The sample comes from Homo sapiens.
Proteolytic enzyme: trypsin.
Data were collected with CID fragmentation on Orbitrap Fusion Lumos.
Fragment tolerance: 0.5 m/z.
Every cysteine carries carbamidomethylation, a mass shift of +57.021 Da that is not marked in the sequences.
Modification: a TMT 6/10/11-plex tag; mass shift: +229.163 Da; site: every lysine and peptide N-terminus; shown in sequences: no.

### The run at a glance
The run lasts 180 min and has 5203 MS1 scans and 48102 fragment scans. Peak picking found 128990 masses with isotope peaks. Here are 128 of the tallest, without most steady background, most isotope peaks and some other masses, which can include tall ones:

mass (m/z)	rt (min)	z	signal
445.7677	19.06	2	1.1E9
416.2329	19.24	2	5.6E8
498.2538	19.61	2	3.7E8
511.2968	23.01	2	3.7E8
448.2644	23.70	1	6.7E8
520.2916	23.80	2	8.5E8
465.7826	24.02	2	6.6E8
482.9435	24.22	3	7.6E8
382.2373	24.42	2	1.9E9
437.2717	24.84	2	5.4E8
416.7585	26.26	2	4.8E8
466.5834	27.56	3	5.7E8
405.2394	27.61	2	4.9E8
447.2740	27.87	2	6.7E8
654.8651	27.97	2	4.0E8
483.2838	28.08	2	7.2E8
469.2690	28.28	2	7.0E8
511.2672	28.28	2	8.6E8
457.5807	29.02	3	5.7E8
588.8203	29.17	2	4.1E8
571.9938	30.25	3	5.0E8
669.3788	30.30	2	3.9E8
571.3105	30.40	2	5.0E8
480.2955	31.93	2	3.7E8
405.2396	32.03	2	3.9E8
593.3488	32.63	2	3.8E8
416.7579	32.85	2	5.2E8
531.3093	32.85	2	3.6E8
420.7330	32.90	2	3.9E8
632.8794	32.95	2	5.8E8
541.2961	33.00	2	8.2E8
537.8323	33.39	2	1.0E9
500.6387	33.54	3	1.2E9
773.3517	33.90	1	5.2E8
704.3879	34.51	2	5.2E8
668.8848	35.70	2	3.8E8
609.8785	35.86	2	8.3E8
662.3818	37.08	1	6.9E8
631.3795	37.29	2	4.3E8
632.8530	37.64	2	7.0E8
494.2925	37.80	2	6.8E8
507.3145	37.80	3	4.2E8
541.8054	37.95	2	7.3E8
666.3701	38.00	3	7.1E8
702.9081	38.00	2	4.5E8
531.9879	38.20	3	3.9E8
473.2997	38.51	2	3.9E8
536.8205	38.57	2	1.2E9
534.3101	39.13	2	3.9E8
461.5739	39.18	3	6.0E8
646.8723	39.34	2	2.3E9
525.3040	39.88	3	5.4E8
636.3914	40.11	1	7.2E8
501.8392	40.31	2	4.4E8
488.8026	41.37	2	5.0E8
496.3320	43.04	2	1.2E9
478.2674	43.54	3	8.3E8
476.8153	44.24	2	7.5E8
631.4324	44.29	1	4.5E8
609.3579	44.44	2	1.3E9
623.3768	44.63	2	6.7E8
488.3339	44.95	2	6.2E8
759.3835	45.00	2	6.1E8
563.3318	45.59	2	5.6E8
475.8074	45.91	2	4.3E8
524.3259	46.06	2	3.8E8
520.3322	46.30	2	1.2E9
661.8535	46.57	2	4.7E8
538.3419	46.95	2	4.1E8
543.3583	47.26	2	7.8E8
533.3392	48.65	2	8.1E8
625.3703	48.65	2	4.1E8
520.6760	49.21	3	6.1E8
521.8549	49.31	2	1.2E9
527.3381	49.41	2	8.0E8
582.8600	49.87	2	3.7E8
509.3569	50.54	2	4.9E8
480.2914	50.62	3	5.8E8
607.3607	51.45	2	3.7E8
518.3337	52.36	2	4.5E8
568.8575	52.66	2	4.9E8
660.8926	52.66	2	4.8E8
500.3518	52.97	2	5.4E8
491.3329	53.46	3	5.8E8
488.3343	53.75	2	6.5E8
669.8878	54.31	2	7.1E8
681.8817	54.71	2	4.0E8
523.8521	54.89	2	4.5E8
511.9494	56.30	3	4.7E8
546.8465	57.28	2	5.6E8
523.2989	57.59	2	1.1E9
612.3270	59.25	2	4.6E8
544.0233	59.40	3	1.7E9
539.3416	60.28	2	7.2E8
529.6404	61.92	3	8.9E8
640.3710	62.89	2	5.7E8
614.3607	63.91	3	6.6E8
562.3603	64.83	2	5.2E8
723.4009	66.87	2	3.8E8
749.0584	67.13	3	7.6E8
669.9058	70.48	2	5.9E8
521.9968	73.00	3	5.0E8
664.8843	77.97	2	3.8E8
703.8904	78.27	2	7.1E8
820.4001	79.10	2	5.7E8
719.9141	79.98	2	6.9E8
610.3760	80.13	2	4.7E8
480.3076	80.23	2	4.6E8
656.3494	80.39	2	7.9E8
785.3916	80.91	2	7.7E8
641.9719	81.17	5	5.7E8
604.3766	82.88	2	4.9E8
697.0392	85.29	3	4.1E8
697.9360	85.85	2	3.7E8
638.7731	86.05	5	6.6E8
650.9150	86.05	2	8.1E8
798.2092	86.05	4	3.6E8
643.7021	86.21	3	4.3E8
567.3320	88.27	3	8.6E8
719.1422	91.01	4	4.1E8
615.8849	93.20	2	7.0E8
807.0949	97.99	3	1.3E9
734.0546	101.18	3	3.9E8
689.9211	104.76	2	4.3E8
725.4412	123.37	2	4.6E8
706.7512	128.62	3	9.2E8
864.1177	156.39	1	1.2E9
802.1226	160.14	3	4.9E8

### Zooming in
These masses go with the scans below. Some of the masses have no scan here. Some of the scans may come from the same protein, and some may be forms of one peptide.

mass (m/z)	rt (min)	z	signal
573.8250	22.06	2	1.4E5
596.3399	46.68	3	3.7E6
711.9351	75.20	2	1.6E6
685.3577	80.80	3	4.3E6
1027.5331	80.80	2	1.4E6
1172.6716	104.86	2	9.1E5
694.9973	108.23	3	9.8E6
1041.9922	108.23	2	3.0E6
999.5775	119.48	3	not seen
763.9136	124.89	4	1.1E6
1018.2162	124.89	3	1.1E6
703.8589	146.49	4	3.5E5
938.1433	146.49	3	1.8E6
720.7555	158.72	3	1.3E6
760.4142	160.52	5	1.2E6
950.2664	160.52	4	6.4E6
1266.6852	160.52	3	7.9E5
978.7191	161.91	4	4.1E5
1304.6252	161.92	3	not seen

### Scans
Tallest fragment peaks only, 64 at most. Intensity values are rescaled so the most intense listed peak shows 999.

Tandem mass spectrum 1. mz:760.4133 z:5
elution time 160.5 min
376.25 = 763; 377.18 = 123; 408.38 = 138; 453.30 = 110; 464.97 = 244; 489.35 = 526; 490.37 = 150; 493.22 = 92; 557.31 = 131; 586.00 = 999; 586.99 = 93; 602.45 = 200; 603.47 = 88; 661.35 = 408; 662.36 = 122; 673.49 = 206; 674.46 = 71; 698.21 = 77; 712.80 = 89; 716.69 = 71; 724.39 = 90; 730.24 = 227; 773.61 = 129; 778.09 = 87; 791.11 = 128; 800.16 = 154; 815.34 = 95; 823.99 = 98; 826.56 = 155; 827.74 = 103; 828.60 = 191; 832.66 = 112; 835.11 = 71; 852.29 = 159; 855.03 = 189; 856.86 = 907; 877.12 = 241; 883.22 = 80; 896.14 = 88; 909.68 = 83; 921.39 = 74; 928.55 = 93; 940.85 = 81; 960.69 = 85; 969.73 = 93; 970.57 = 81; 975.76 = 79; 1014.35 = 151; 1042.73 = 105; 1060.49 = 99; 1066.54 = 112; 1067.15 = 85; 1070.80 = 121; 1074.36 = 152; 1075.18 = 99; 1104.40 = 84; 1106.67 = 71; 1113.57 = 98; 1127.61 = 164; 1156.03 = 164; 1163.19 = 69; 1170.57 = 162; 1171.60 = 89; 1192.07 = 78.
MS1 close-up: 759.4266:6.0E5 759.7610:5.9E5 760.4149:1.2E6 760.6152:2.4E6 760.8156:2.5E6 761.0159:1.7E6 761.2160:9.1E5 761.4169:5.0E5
Explained peaks:
376.25	y(1)
377.18	y(1) M+1
489.35	y(2)
490.37	y(2) M+1
586.00	b(11)(2+)
602.45	y(3)
603.47	y(3) M+1
661.35	b(5)
662.36	b(5) M+1
673.49	y(4)
674.46	y(4) M+1
815.34	b(7)
832.66	y(13)(2+)
883.22	y(14)(2+)
928.55	b(8)
960.69	y(7)
1074.36	y(18)(2+)
1113.57	b(10)
1170.57	b(11)
1171.60	b(11) M+1
Proposed sequence: LGGGM(+15.99)PGLGQGPPTDAPAVDTAEQVYISSLALLK
Certainty: fairly high
Source protein: 26S proteasome non-ATPase regulatory subunit 14 (PSMD14, O00487)

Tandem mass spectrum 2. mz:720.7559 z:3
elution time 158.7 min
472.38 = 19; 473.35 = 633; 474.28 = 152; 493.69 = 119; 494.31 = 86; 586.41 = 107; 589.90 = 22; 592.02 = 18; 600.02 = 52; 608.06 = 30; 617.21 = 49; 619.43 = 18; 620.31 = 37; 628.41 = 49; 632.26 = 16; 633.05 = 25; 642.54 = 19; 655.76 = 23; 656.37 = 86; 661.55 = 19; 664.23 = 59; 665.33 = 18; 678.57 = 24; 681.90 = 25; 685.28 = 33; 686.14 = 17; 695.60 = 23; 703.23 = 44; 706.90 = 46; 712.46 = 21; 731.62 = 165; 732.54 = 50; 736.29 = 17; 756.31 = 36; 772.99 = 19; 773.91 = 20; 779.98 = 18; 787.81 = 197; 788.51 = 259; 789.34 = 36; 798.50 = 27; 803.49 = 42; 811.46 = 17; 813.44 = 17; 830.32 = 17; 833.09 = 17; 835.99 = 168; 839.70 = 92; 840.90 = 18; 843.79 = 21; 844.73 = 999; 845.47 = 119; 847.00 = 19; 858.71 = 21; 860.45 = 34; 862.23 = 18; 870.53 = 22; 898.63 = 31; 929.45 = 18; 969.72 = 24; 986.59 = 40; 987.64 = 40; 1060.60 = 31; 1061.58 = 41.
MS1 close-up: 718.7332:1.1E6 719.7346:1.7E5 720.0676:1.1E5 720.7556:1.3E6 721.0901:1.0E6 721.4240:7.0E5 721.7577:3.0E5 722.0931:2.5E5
Explained peaks:
473.35	y(2)
586.41	y(3)
731.62	b(11)(2+)
787.81	b(12)(2+)
844.73	b(13)(2+)
860.45	b(5)
870.53	y(6)
1060.60	b(7)
Proposed sequence: LMCLLSITENGLIPK
Certainty: high
Source protein: Vacuolar protein sorting-associated protein 33B (VPS33B, Q9H267)

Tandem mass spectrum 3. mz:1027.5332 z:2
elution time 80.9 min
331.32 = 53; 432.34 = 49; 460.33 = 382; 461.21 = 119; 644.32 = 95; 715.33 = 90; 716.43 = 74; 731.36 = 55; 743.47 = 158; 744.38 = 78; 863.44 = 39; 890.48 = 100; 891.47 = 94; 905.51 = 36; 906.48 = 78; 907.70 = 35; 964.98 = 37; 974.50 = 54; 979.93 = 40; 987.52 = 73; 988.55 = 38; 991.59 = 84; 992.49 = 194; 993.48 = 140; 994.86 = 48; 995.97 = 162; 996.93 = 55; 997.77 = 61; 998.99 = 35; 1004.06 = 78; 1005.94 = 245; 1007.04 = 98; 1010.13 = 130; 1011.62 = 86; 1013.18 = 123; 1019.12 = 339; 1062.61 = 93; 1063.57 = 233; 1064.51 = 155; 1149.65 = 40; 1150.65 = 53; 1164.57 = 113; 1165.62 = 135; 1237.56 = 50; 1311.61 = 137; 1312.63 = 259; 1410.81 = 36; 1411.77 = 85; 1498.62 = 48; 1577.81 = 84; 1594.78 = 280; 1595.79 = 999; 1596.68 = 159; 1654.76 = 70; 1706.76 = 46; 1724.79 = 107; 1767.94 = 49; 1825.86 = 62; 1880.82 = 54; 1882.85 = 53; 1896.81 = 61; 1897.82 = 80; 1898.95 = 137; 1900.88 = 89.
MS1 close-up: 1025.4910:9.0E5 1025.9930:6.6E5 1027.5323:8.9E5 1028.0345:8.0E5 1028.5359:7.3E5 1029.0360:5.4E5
Explained peaks:
331.32	b(1)
432.34	a(2)
460.33	b(2)
461.21	b(2) M+1
644.32	b(4)
715.33	a(5)
731.36	y(6)
743.47	b(5)
744.38	b(5) M+1
890.48	b(6)
905.51	y(8)
991.59	b(7)
992.49	y(9)
993.48	y(9) M+1
1062.61	b(8)
1063.57	y(10)
1064.51	y(10) M+1
1149.65	b(9)
1164.57	y(11)
1311.61	y(12)
1410.81	y(13)
1577.81	y(15)-NH3
1594.78	y(15)
1706.76	y(16)-NH3
Proposed sequence: TEPSVFTASSSNSELIR
Certainty: high
Source protein: Deubiquitinating protein VCPIP1 (VCPIP1, Q96JH7)

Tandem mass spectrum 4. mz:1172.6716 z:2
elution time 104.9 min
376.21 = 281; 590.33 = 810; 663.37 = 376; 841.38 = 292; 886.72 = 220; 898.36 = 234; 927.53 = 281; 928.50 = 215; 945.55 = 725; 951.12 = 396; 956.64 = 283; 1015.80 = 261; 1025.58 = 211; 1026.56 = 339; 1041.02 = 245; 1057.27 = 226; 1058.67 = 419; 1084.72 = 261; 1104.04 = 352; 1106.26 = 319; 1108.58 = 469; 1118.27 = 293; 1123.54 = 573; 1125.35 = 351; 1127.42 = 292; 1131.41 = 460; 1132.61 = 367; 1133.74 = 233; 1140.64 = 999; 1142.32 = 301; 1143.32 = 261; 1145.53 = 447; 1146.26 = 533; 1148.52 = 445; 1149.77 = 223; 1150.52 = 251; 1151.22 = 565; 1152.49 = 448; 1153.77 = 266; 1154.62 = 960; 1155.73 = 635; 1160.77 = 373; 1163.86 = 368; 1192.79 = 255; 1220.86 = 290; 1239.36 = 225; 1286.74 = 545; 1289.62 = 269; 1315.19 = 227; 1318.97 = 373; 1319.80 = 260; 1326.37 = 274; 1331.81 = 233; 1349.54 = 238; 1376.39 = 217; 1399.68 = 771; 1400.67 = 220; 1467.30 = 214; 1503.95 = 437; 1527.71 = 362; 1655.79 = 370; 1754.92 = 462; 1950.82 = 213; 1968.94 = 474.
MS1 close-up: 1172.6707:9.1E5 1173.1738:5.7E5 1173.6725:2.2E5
Explained peaks:
376.21	y(1)
590.33	y(3)
841.38	b(7)
898.36	b(8)
927.53	y(6)-H2O
945.55	y(6)
1026.56	b(9)
1058.67	y(7)
1153.77	y(8)-H2O
1163.86	parent-H2O(2+)
1286.74	b(11)
1318.97	y(9)
1319.80	y(9) M+1
1399.68	b(12)
1400.67	b(12) M+1
1503.95	y(11)
1527.71	b(13)
1655.79	b(14)
1754.92	b(15)
1968.94	b(17)
Proposed sequence: GPSGQGQGQFLIQQVTLK
Certainty: high
Source protein: Mannosyl-oligosaccharide glucosidase (MOGS, Q13724)

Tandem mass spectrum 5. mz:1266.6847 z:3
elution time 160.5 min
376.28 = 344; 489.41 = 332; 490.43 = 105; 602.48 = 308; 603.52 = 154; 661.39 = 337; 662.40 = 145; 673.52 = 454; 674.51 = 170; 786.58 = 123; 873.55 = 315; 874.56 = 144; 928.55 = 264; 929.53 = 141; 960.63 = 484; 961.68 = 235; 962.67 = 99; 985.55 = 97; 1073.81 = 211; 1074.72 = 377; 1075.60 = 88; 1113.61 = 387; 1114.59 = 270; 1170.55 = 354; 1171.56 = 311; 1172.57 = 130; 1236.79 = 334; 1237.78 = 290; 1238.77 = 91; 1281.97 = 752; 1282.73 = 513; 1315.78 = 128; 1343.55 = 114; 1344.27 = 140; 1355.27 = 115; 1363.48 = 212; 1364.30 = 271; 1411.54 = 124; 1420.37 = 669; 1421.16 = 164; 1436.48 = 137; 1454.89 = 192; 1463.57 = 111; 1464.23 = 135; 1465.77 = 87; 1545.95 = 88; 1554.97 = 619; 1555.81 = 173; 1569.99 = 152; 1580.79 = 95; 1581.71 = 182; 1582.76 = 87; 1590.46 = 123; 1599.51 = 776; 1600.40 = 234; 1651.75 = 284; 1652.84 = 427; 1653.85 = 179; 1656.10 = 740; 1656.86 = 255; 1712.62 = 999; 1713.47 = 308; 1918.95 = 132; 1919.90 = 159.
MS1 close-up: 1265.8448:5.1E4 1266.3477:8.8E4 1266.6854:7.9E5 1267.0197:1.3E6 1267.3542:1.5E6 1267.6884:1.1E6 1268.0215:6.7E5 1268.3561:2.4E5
The same neutral mass as scan 1, at another charge and at about the same time. Recurring here: that scan's b(8), b(10), b(11), y(1), y(2), y(3), y(4) and y(7).
Explained peaks:
376.28	y(1)
489.41	y(2)
490.43	y(2) M+1
602.48	y(3)
603.52	y(3) M+1
661.39	b(5)
662.40	b(5) M+1
673.52	y(4)
674.51	y(4) M+1
786.58	y(5)
873.55	y(6)
874.56	y(6) M+1
928.55	b(8)
929.53	b(8) M+1
960.63	y(7)
961.68	y(7) M+1
985.55	b(9)
1073.81	y(8)
1113.61	b(10)
1114.59	b(10) M+1
1170.55	b(11)
1171.56	b(11) M+1
1236.79	y(9)
1237.78	y(9) M+1
1281.97	b(25)(2+)
1343.55	y(24)(2+)
1363.48	b(26)(2+)
1463.57	b(28)(2+)
1465.77	b(14)
1580.79	b(15)
1651.75	b(16)
1918.95	b(19)
1919.90	b(19) M+1
Proposed sequence: LGGGM(+15.99)PGLGQGPPTDAPAVDTAEQVYISSLALLK
Certainty: high
Source protein: 26S proteasome non-ATPase regulatory subunit 14 (PSMD14, O00487)

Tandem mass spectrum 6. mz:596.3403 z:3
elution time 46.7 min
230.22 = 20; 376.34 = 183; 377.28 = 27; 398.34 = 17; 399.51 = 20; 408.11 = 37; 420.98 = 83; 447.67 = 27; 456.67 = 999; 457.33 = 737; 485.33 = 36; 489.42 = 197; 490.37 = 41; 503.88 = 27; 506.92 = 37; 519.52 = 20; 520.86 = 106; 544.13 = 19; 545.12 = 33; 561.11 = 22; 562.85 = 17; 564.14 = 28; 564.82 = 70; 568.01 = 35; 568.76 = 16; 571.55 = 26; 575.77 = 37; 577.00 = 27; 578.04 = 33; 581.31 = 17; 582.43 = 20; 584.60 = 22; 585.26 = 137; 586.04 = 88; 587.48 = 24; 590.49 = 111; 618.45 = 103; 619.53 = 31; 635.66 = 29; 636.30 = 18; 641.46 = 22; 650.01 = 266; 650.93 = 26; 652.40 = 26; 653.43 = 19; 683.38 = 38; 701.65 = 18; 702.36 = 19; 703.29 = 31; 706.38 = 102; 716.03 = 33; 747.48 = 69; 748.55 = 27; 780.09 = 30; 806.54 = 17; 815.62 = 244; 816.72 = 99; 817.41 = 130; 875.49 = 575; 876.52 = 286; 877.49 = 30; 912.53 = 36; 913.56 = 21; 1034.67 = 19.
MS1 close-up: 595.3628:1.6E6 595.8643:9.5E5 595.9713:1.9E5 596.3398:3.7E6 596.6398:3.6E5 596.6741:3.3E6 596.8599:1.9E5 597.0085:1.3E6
Explained peaks:
376.34	y(1)
377.28	y(1) M+1
399.51	b(6)(2+)
456.67	b(7)(2+)
485.33	b(8)(2+)
489.42	y(2)
490.37	y(2) M+1
520.86	b(9)(2+)
585.26	b(10)(2+)
590.49	parent-H2O(3+)
618.45	y(3)
619.53	y(3) M+1
650.01	b(11)(2+)
706.38	b(12)(2+)
747.48	y(4)
748.55	y(4) M+1
875.49	y(6)
876.52	y(6) M+1
912.53	b(7)
913.56	b(7) M+1
Proposed sequence: RLGSGPDGAEEIK
Certainty: high
Source protein: Ribosomal protein S6 kinase alpha-1 (RPS6KA1, Q15418)

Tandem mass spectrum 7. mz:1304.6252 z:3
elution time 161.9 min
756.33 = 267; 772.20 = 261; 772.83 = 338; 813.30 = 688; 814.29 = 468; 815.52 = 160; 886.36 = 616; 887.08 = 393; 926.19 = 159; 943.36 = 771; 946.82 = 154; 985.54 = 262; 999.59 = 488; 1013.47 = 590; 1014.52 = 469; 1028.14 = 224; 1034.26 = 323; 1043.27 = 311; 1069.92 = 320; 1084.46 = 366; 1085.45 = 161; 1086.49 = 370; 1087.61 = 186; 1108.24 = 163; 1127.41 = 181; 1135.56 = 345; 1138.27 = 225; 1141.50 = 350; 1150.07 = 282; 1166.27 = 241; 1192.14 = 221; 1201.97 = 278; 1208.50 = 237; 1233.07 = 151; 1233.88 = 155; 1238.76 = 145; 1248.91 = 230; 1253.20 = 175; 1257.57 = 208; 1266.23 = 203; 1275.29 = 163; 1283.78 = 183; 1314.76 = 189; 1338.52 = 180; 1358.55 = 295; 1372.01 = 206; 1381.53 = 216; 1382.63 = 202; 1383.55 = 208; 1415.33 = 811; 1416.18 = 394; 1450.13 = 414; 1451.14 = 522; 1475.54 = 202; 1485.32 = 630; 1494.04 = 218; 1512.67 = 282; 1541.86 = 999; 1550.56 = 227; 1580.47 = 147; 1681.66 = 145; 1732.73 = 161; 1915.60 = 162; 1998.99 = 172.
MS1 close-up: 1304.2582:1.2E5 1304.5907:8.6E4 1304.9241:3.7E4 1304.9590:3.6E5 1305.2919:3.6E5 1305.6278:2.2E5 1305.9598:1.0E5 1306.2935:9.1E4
Explained peaks:
756.33	y(6)
772.83	b(12)(2+)
813.30	y(7)
814.29	y(7) M+1
886.36	b(14)(2+)
926.19	y(8)
943.36	b(15)(2+)
999.59	b(16)(2+)
1013.47	y(9)
1034.26	b(17)-H2O(2+)
1043.27	b(17)(2+)
1084.46	y(10)
1085.45	y(10) M+1
1086.49	b(8)
1087.61	b(8) M+1
1135.56	b(19)(2+)
1192.14	b(20)-H2O(2+)
1358.55	b(23)(2+)
1450.13	b(25)(2+)
1494.04	b(26)(2+)
1550.56	b(27)(2+)
1580.47	y(29)(2+)
Proposed sequence: GVTEHYGINIDDIDLISANMENALASIGGFCCGR
Certainty: fairly high
Source protein: Serine palmitoyltransferase 1 (SPTLC1, O15269)

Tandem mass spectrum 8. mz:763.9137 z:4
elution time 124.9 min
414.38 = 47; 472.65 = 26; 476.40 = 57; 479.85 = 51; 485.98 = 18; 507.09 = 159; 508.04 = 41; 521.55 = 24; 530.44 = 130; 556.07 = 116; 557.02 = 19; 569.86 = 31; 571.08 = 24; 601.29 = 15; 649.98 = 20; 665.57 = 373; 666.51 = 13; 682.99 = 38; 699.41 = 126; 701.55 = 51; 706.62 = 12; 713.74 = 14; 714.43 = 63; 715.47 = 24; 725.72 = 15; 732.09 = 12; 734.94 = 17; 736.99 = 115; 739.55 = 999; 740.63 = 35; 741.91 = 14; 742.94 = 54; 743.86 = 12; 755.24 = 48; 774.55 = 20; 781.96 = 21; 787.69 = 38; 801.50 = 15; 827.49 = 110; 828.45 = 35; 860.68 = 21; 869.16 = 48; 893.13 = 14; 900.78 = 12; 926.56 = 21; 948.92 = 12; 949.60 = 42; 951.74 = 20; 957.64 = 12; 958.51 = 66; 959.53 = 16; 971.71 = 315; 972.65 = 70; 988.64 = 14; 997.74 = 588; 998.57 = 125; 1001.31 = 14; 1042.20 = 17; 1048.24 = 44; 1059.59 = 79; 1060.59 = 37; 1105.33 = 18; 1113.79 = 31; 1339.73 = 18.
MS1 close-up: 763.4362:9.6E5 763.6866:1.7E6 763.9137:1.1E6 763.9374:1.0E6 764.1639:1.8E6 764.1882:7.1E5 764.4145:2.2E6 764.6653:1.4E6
Explained peaks:
530.44	b(8)(2+)
665.57	y(15)(3+)
699.41	y(16)(3+)
701.55	y(10)(2+)
714.43	b(5)
715.47	b(5) M+1
736.99	y(11)(2+)
781.96	b(12)-H2O(2+)
787.69	y(12)(2+)
827.49	b(6)
828.45	b(6) M+1
869.16	y(13)(2+)
958.51	b(7)
959.53	b(7) M+1
997.74	y(15)(2+)
1048.24	y(16)(2+)
1059.59	b(8)
1060.59	b(8) M+1
1113.79	y(17)(2+)
Proposed sequence: AENGLLMTPCYTANFVAPEVLKR
Certainty: high
Source protein: Ribosomal protein S6 kinase alpha-1 (RPS6KA1, Q15418) (or a close relative)

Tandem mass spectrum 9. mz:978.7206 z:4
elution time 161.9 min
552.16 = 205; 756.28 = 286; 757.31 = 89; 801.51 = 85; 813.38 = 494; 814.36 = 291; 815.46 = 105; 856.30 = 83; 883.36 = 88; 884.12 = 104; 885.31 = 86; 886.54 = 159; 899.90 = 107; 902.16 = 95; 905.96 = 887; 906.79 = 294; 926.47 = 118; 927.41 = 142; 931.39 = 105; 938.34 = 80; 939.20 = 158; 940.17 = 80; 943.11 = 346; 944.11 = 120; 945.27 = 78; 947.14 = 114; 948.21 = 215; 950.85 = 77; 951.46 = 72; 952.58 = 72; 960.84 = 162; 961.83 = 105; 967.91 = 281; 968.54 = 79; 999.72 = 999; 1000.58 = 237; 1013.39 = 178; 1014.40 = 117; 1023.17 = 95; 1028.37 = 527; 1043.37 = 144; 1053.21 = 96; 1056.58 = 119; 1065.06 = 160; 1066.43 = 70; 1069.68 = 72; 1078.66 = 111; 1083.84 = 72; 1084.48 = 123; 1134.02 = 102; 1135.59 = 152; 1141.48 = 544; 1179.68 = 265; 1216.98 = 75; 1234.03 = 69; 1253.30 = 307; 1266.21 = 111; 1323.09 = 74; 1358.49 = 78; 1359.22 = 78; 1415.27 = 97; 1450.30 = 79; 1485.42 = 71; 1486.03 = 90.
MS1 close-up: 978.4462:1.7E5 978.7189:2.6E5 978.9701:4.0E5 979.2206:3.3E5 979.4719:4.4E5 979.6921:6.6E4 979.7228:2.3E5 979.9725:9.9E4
Same neutral mass as scan 7, in a different charge state and at about the same time. The peaks in common include that scan's b(19)(2+), b(23)(2+), b(25)(2+), y(6), y(7), y(8), y(9) and y(10).
Explained peaks:
552.16	y(4)
756.28	y(6)
757.31	y(6) M+1
813.38	y(7)
814.36	y(7) M+1
886.54	b(14)(2+)
926.47	y(8)
943.11	b(15)(2+)
999.72	b(16)(2+)
1013.39	y(9)
1043.37	b(17)(2+)
1066.43	y(10)-H2O
1069.68	b(18)-H2O(2+)
1078.66	b(18)(2+)
1084.48	y(10)
1135.59	b(19)(2+)
1323.09	b(22)(2+)
1358.49	b(23)(2+)
1450.30	b(25)(2+)
Proposed sequence: GVTEHYGINIDDIDLISANMENALASIGGFCCGR
Certainty: fairly high
Source protein: Serine palmitoyltransferase 1 (SPTLC1, O15269)

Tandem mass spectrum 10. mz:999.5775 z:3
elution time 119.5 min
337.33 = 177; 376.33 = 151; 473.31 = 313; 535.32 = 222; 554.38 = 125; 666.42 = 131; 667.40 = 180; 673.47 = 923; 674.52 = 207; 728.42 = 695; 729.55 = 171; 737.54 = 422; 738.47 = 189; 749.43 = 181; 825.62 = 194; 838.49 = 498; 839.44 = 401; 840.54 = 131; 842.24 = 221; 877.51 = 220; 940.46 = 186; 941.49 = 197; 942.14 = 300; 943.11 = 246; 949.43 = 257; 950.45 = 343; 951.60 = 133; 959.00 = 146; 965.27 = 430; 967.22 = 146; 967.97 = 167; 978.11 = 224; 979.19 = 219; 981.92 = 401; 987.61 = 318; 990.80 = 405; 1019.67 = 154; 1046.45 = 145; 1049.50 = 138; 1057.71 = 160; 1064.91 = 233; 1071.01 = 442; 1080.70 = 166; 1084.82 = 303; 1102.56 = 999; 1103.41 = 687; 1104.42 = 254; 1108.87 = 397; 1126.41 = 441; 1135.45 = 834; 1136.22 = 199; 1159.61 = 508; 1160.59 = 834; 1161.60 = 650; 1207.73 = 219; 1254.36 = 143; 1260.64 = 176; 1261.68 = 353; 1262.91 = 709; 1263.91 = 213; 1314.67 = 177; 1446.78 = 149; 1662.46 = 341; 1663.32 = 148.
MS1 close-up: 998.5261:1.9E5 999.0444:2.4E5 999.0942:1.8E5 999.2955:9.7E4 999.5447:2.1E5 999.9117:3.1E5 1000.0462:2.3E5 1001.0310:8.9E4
Explained peaks:
376.33	y(1)
473.31	y(2)
728.42	y(5)
729.55	y(5) M+1
749.43	b(10)(2+)
842.24	b(11)(2+)
877.51	b(12)(2+)
941.49	b(13)(2+)
987.61	y(8)
1064.91	y(18)(2+)
1084.82	b(16)(2+)
1135.45	b(17)(2+)
1262.91	b(20)(2+)
1314.67	y(11)
Proposed sequence: SPKPLLTGLMWAQQGTTPGTPK
Certainty: high
Source protein: Mannosyl-oligosaccharide glucosidase (MOGS, Q13724)

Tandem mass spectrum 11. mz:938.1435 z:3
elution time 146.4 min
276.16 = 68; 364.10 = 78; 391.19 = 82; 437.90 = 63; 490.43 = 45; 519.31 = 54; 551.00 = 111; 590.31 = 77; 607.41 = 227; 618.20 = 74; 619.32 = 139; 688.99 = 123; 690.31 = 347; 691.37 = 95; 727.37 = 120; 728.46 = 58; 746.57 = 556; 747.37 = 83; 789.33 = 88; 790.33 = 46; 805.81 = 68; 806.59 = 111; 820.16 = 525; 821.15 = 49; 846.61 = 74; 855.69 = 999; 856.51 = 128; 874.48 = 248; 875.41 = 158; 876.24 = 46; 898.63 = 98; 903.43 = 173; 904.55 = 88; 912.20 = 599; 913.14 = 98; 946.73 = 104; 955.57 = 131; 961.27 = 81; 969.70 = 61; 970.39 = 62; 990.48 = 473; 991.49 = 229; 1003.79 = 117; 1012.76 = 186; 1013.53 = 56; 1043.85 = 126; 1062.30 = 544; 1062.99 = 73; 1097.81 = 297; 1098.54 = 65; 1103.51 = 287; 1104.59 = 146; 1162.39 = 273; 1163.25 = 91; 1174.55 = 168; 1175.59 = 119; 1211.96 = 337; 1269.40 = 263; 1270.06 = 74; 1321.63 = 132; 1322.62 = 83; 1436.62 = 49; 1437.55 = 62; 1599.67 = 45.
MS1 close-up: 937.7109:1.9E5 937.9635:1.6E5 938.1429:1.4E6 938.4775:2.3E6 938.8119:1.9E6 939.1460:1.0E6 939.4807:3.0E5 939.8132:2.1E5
Explained peaks:
276.16	y(2)
364.10	b(5)(2+)
391.19	y(3)
437.90	b(6)(2+)
490.43	y(4)
519.31	b(3)
551.00	b(8)(2+)
590.31	b(4)
607.41	b(9)(2+)
619.32	y(5)
688.99	b(10)(2+)
690.31	y(6)
691.37	y(6) M+1
727.37	b(5)
728.46	b(5) M+1
746.57	b(11)(2+)
789.33	y(7)
790.33	y(7) M+1
820.16	b(12)(2+)
855.69	b(13)(2+)
874.48	b(6)
875.41	b(6) M+1
903.43	y(8)
904.55	y(8) M+1
912.20	b(14)(2+)
946.73	b(15)-H2O(2+)
955.57	b(15)(2+)
990.48	y(9)
991.49	y(9) M+1
1012.76	b(16)(2+)
1043.85	y(18)(2+)
1062.30	b(17)(2+)
1097.81	b(18)(2+)
1103.51	y(10)
1104.59	y(10) M+1
1162.39	b(19)(2+)
1174.55	y(11)
1175.59	y(11) M+1
1211.96	b(20)(2+)
1269.40	b(21)(2+)
1321.63	y(12)
1322.62	y(12) M+1
1436.62	y(13)
1599.67	y(14)
Proposed sequence: AAFAHFPELYDFALSNVAEVDTR
Certainty: high
Source protein: RNA helicase aquarius (AQR, O60306)

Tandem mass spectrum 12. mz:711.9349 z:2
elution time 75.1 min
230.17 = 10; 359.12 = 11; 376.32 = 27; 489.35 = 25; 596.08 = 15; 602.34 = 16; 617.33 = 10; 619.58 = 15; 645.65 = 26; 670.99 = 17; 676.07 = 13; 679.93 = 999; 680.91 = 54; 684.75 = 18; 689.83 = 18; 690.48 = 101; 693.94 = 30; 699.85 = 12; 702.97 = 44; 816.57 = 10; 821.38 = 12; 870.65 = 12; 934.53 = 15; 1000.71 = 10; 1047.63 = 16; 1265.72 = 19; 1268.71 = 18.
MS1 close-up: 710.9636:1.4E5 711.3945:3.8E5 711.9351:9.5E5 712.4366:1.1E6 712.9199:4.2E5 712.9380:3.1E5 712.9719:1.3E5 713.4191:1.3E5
Explained peaks:
376.32	y(1)
489.35	y(2)
690.48	b(4)-H2O
702.97	parent-H2O(2+)
821.38	b(5)
934.53	b(6)
Proposed sequence: ETM(+15.99)TLILK
Certainty: fairly high
Source protein: Ribosomal protein S6 kinase alpha-1 (RPS6KA1, Q15418)

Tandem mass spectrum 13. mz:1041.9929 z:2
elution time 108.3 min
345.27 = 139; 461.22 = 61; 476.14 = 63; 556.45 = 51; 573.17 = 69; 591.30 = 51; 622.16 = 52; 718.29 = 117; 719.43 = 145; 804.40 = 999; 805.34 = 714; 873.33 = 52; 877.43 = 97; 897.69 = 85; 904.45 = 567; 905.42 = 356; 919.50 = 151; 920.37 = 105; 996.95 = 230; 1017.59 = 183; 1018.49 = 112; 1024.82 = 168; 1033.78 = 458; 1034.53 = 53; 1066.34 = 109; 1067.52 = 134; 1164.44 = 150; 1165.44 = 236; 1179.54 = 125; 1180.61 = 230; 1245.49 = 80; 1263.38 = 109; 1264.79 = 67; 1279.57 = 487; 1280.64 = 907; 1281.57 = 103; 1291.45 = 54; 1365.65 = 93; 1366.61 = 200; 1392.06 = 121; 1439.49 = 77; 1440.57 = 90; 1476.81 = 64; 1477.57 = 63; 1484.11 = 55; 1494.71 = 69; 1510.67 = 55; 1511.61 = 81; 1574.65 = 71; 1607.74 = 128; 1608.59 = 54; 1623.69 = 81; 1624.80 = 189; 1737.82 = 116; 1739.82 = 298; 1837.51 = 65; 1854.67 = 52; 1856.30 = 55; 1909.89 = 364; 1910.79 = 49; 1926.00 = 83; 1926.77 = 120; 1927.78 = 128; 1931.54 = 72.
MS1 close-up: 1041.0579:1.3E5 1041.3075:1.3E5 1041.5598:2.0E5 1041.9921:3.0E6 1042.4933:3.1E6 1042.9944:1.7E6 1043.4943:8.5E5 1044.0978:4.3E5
Explained peaks:
345.27	b(1)
476.14	b(2)
556.45	y(5)-NH3
573.17	b(3)-NH3
718.29	b(4)
804.40	y(7)
904.45	b(6)
905.42	b(6) M+1
919.50	y(8)
920.37	y(8) M+1
1017.59	b(7)
1018.49	b(7) M+1
1164.44	b(8)
1179.54	y(10)
1279.57	b(9)
1291.45	y(11)-NH3
1365.65	y(12)
1439.49	b(10)
1476.81	y(13)-NH3
1510.67	b(11)
1607.74	y(14)
1608.59	y(14) M+1
1623.69	b(12)
Proposed sequence: DMNQGELFDCALLGDR
Certainty: high
Source protein: Deubiquitinating protein VCPIP1 (VCPIP1, Q96JH7)

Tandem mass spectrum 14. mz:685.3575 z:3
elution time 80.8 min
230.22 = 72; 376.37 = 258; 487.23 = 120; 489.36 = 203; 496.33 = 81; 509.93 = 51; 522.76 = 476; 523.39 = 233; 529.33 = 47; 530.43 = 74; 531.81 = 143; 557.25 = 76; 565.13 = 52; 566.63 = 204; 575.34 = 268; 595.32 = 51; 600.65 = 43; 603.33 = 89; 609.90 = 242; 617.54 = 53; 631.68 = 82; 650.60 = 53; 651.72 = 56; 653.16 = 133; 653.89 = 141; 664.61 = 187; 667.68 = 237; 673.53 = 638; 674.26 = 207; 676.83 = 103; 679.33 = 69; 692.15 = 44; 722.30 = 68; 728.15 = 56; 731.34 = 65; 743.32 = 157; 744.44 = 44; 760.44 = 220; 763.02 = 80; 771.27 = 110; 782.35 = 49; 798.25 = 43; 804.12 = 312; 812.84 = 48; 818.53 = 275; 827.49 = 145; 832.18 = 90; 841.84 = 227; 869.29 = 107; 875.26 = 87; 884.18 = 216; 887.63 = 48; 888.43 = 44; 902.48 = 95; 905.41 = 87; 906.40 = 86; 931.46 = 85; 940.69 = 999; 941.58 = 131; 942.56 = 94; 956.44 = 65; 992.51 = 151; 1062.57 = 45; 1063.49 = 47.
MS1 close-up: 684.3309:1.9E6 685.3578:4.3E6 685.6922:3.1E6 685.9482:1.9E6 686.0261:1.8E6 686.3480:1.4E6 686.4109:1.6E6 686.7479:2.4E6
Same neutral mass as scan 3, at another charge and at about the same time. Recurring here: that scan's b(5), b(8), y(6), y(8), y(9) and y(10).
Explained peaks:
522.76	b(8)-H2O(2+)
529.33	a(3)
530.43	y(4)
531.81	b(8)(2+)
557.25	b(3)
575.34	b(9)(2+)
609.90	b(10)-H2O(2+)
617.54	y(5)
731.34	y(6)
743.32	b(5)
744.44	b(5) M+1
763.02	b(13)(2+)
798.25	y(15)(2+)
818.53	y(7)
827.49	b(14)(2+)
884.18	b(15)(2+)
905.41	y(8)
931.46	b(16)-H2O(2+)
940.69	b(16)(2+)
992.51	y(9)
1062.57	b(8)
1063.49	y(10)
Proposed sequence: TEPSVFTASSSNSELIR
Certainty: fairly high
Source protein: Deubiquitinating protein VCPIP1 (VCPIP1, Q96JH7)

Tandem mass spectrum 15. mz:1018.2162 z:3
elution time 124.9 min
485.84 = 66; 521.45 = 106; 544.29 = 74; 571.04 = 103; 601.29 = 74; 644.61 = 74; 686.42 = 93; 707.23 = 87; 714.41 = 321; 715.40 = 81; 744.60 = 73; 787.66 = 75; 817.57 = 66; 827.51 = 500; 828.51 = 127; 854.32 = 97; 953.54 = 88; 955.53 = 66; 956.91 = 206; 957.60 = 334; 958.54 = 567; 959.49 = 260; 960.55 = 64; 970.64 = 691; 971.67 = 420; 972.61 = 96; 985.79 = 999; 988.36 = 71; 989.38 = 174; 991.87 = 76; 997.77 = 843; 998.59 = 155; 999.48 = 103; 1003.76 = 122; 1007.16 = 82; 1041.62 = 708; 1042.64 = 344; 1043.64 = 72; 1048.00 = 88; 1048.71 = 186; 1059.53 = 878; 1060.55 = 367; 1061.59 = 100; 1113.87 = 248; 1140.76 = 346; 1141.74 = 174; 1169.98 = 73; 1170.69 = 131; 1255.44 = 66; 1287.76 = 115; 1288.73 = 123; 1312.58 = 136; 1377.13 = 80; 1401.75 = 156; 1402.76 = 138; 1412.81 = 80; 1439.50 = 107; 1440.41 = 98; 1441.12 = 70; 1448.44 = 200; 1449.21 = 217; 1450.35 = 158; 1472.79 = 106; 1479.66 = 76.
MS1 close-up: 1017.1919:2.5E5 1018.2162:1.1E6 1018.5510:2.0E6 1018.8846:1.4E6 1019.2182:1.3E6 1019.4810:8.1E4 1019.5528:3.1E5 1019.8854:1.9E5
Same neutral mass as scan 8, in a different charge state and at about the same time. The peaks in common include scan 8's b(5), b(6), b(7), b(8), y(12)(2+), y(15)(2+), y(16)(2+) and y(17)(2+).
Explained peaks:
521.45	y(7)(2+)
544.29	b(3)
571.04	y(8)(2+)
601.29	b(4)
644.61	y(9)(2+)
686.42	a(5)
714.41	b(5)
715.40	b(5) M+1
744.60	y(4)
787.66	y(12)(2+)
817.57	b(13)-H2O(2+)
827.51	b(6)
828.51	b(6) M+1
953.54	y(6)-NH3
956.91	b(15)(2+)
958.54	b(7)
959.49	b(7) M+1
970.64	y(6)
971.67	y(6) M+1
997.77	y(15)(2+)
1041.62	y(7)
1042.64	y(7) M+1
1048.00	y(16)(2+)
1059.53	b(8)
1060.55	b(8) M+1
1113.87	y(17)(2+)
1140.76	y(8)
1141.74	y(8) M+1
1255.44	y(20)(2+)
1287.76	y(9)
1312.58	y(21)(2+)
1377.13	y(22)(2+)
1401.75	y(10)
1402.76	y(10) M+1
1472.79	y(11)
1479.66	b(11)
Proposed sequence: AENGLLMTPCYTANFVAPEVLKR
Certainty: high
Source protein: Ribosomal protein S6 kinase alpha-1 (RPS6KA1, Q15418) (or a close relative)

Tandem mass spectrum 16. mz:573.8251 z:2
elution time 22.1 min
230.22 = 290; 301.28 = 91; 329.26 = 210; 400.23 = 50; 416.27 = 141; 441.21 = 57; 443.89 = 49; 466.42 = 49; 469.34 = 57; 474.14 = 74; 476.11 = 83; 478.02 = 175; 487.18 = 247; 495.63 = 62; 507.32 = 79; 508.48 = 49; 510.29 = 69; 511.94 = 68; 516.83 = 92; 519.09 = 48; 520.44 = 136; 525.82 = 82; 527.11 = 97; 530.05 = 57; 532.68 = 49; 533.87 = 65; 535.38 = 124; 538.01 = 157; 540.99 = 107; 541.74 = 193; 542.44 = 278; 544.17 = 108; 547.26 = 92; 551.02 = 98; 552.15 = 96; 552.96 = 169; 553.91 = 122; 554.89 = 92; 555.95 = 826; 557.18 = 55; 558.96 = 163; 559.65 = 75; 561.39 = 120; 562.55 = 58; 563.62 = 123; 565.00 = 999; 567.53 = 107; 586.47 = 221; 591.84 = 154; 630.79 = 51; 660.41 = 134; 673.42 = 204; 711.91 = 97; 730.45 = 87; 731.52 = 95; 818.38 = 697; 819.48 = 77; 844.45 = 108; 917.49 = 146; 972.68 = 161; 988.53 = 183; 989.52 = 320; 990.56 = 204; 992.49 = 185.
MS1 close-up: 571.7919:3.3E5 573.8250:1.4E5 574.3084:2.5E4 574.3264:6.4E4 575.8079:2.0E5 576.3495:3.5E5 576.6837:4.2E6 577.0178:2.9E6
Explained peaks:
301.28	a(1)
329.26	b(1)
400.23	y(3)-NH3
416.27	b(2)
469.34	b(3)-H2O
474.14	y(4)
487.18	b(3)
561.39	y(5)
562.55	y(5) M+1
565.00	parent-H2O(2+)
586.47	b(4)
660.41	y(6)
673.42	b(5)
730.45	b(6)
731.52	y(7)
818.38	y(8)
819.48	y(8) M+1
844.45	b(7)
972.68	b(8)
Proposed sequence: VSAVSGNQR
Certainty: high
Source protein: Fibronectin type 3 and ankyrin repeat domains protein 1 (FANK1, Q8TC84)

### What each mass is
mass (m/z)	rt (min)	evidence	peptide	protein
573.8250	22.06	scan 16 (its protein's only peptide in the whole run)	VSAVSGNQR	FANK1 (rests on one peptide)
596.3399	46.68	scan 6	RLGSGPDGAEEIK	RPS6KA1
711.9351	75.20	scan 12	ETM(+15.99)TLILK	RPS6KA1
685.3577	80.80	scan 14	TEPSVFTASSSNSELIR	VCPIP1
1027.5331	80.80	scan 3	TEPSVFTASSSNSELIR	VCPIP1
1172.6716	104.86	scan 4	GPSGQGQGQFLIQQVTLK	MOGS
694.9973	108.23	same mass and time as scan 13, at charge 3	DMNQGELFDCALLGDR	VCPIP1
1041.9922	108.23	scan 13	DMNQGELFDCALLGDR	VCPIP1
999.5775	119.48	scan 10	SPKPLLTGLMWAQQGTTPGTPK	MOGS
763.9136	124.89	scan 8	AENGLLMTPCYTANFVAPEVLKR	RPS6KA1 (or a close relative)
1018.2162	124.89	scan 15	AENGLLMTPCYTANFVAPEVLKR	RPS6KA1 (or a close relative)
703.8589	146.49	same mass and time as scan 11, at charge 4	AAFAHFPELYDFALSNVAEVDTR	AQR
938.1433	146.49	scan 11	AAFAHFPELYDFALSNVAEVDTR	AQR
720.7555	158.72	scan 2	LMCLLSITENGLIPK	VPS33B
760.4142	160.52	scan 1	LGGGM(+15.99)PGLGQGPPTDAPAVDTAEQVYISSLALLK	PSMD14
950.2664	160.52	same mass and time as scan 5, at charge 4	LGGGM(+15.99)PGLGQGPPTDAPAVDTAEQVYISSLALLK	PSMD14
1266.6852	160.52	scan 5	LGGGM(+15.99)PGLGQGPPTDAPAVDTAEQVYISSLALLK	PSMD14
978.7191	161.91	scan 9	GVTEHYGINIDDIDLISANMENALASIGGFCCGR	SPTLC1
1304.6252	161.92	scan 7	GVTEHYGINIDDIDLISANMENALASIGGFCCGR	SPTLC1

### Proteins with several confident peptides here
- Scans 3, 13 and 14: 2 peptides of Deubiquitinating protein VCPIP1 (VCPIP1, Q96JH7). These scans cover residues 151-166 and 1067-1083 of its 1222 residues.
- Scans 4 and 10: 2 peptides of Mannosyl-oligosaccharide glucosidase (MOGS, Q13724). These scans cover residues 111-132 and 310-327 of its 837 residues.
- Scans 6, 8, 12 and 15: 3 peptides of Ribosomal protein S6 kinase alpha-1 (RPS6KA1, Q15418). These scans cover residues 269-276, 304-316 and 566-588 of its 735 residues. 1 of the peptides could also come from a close relative.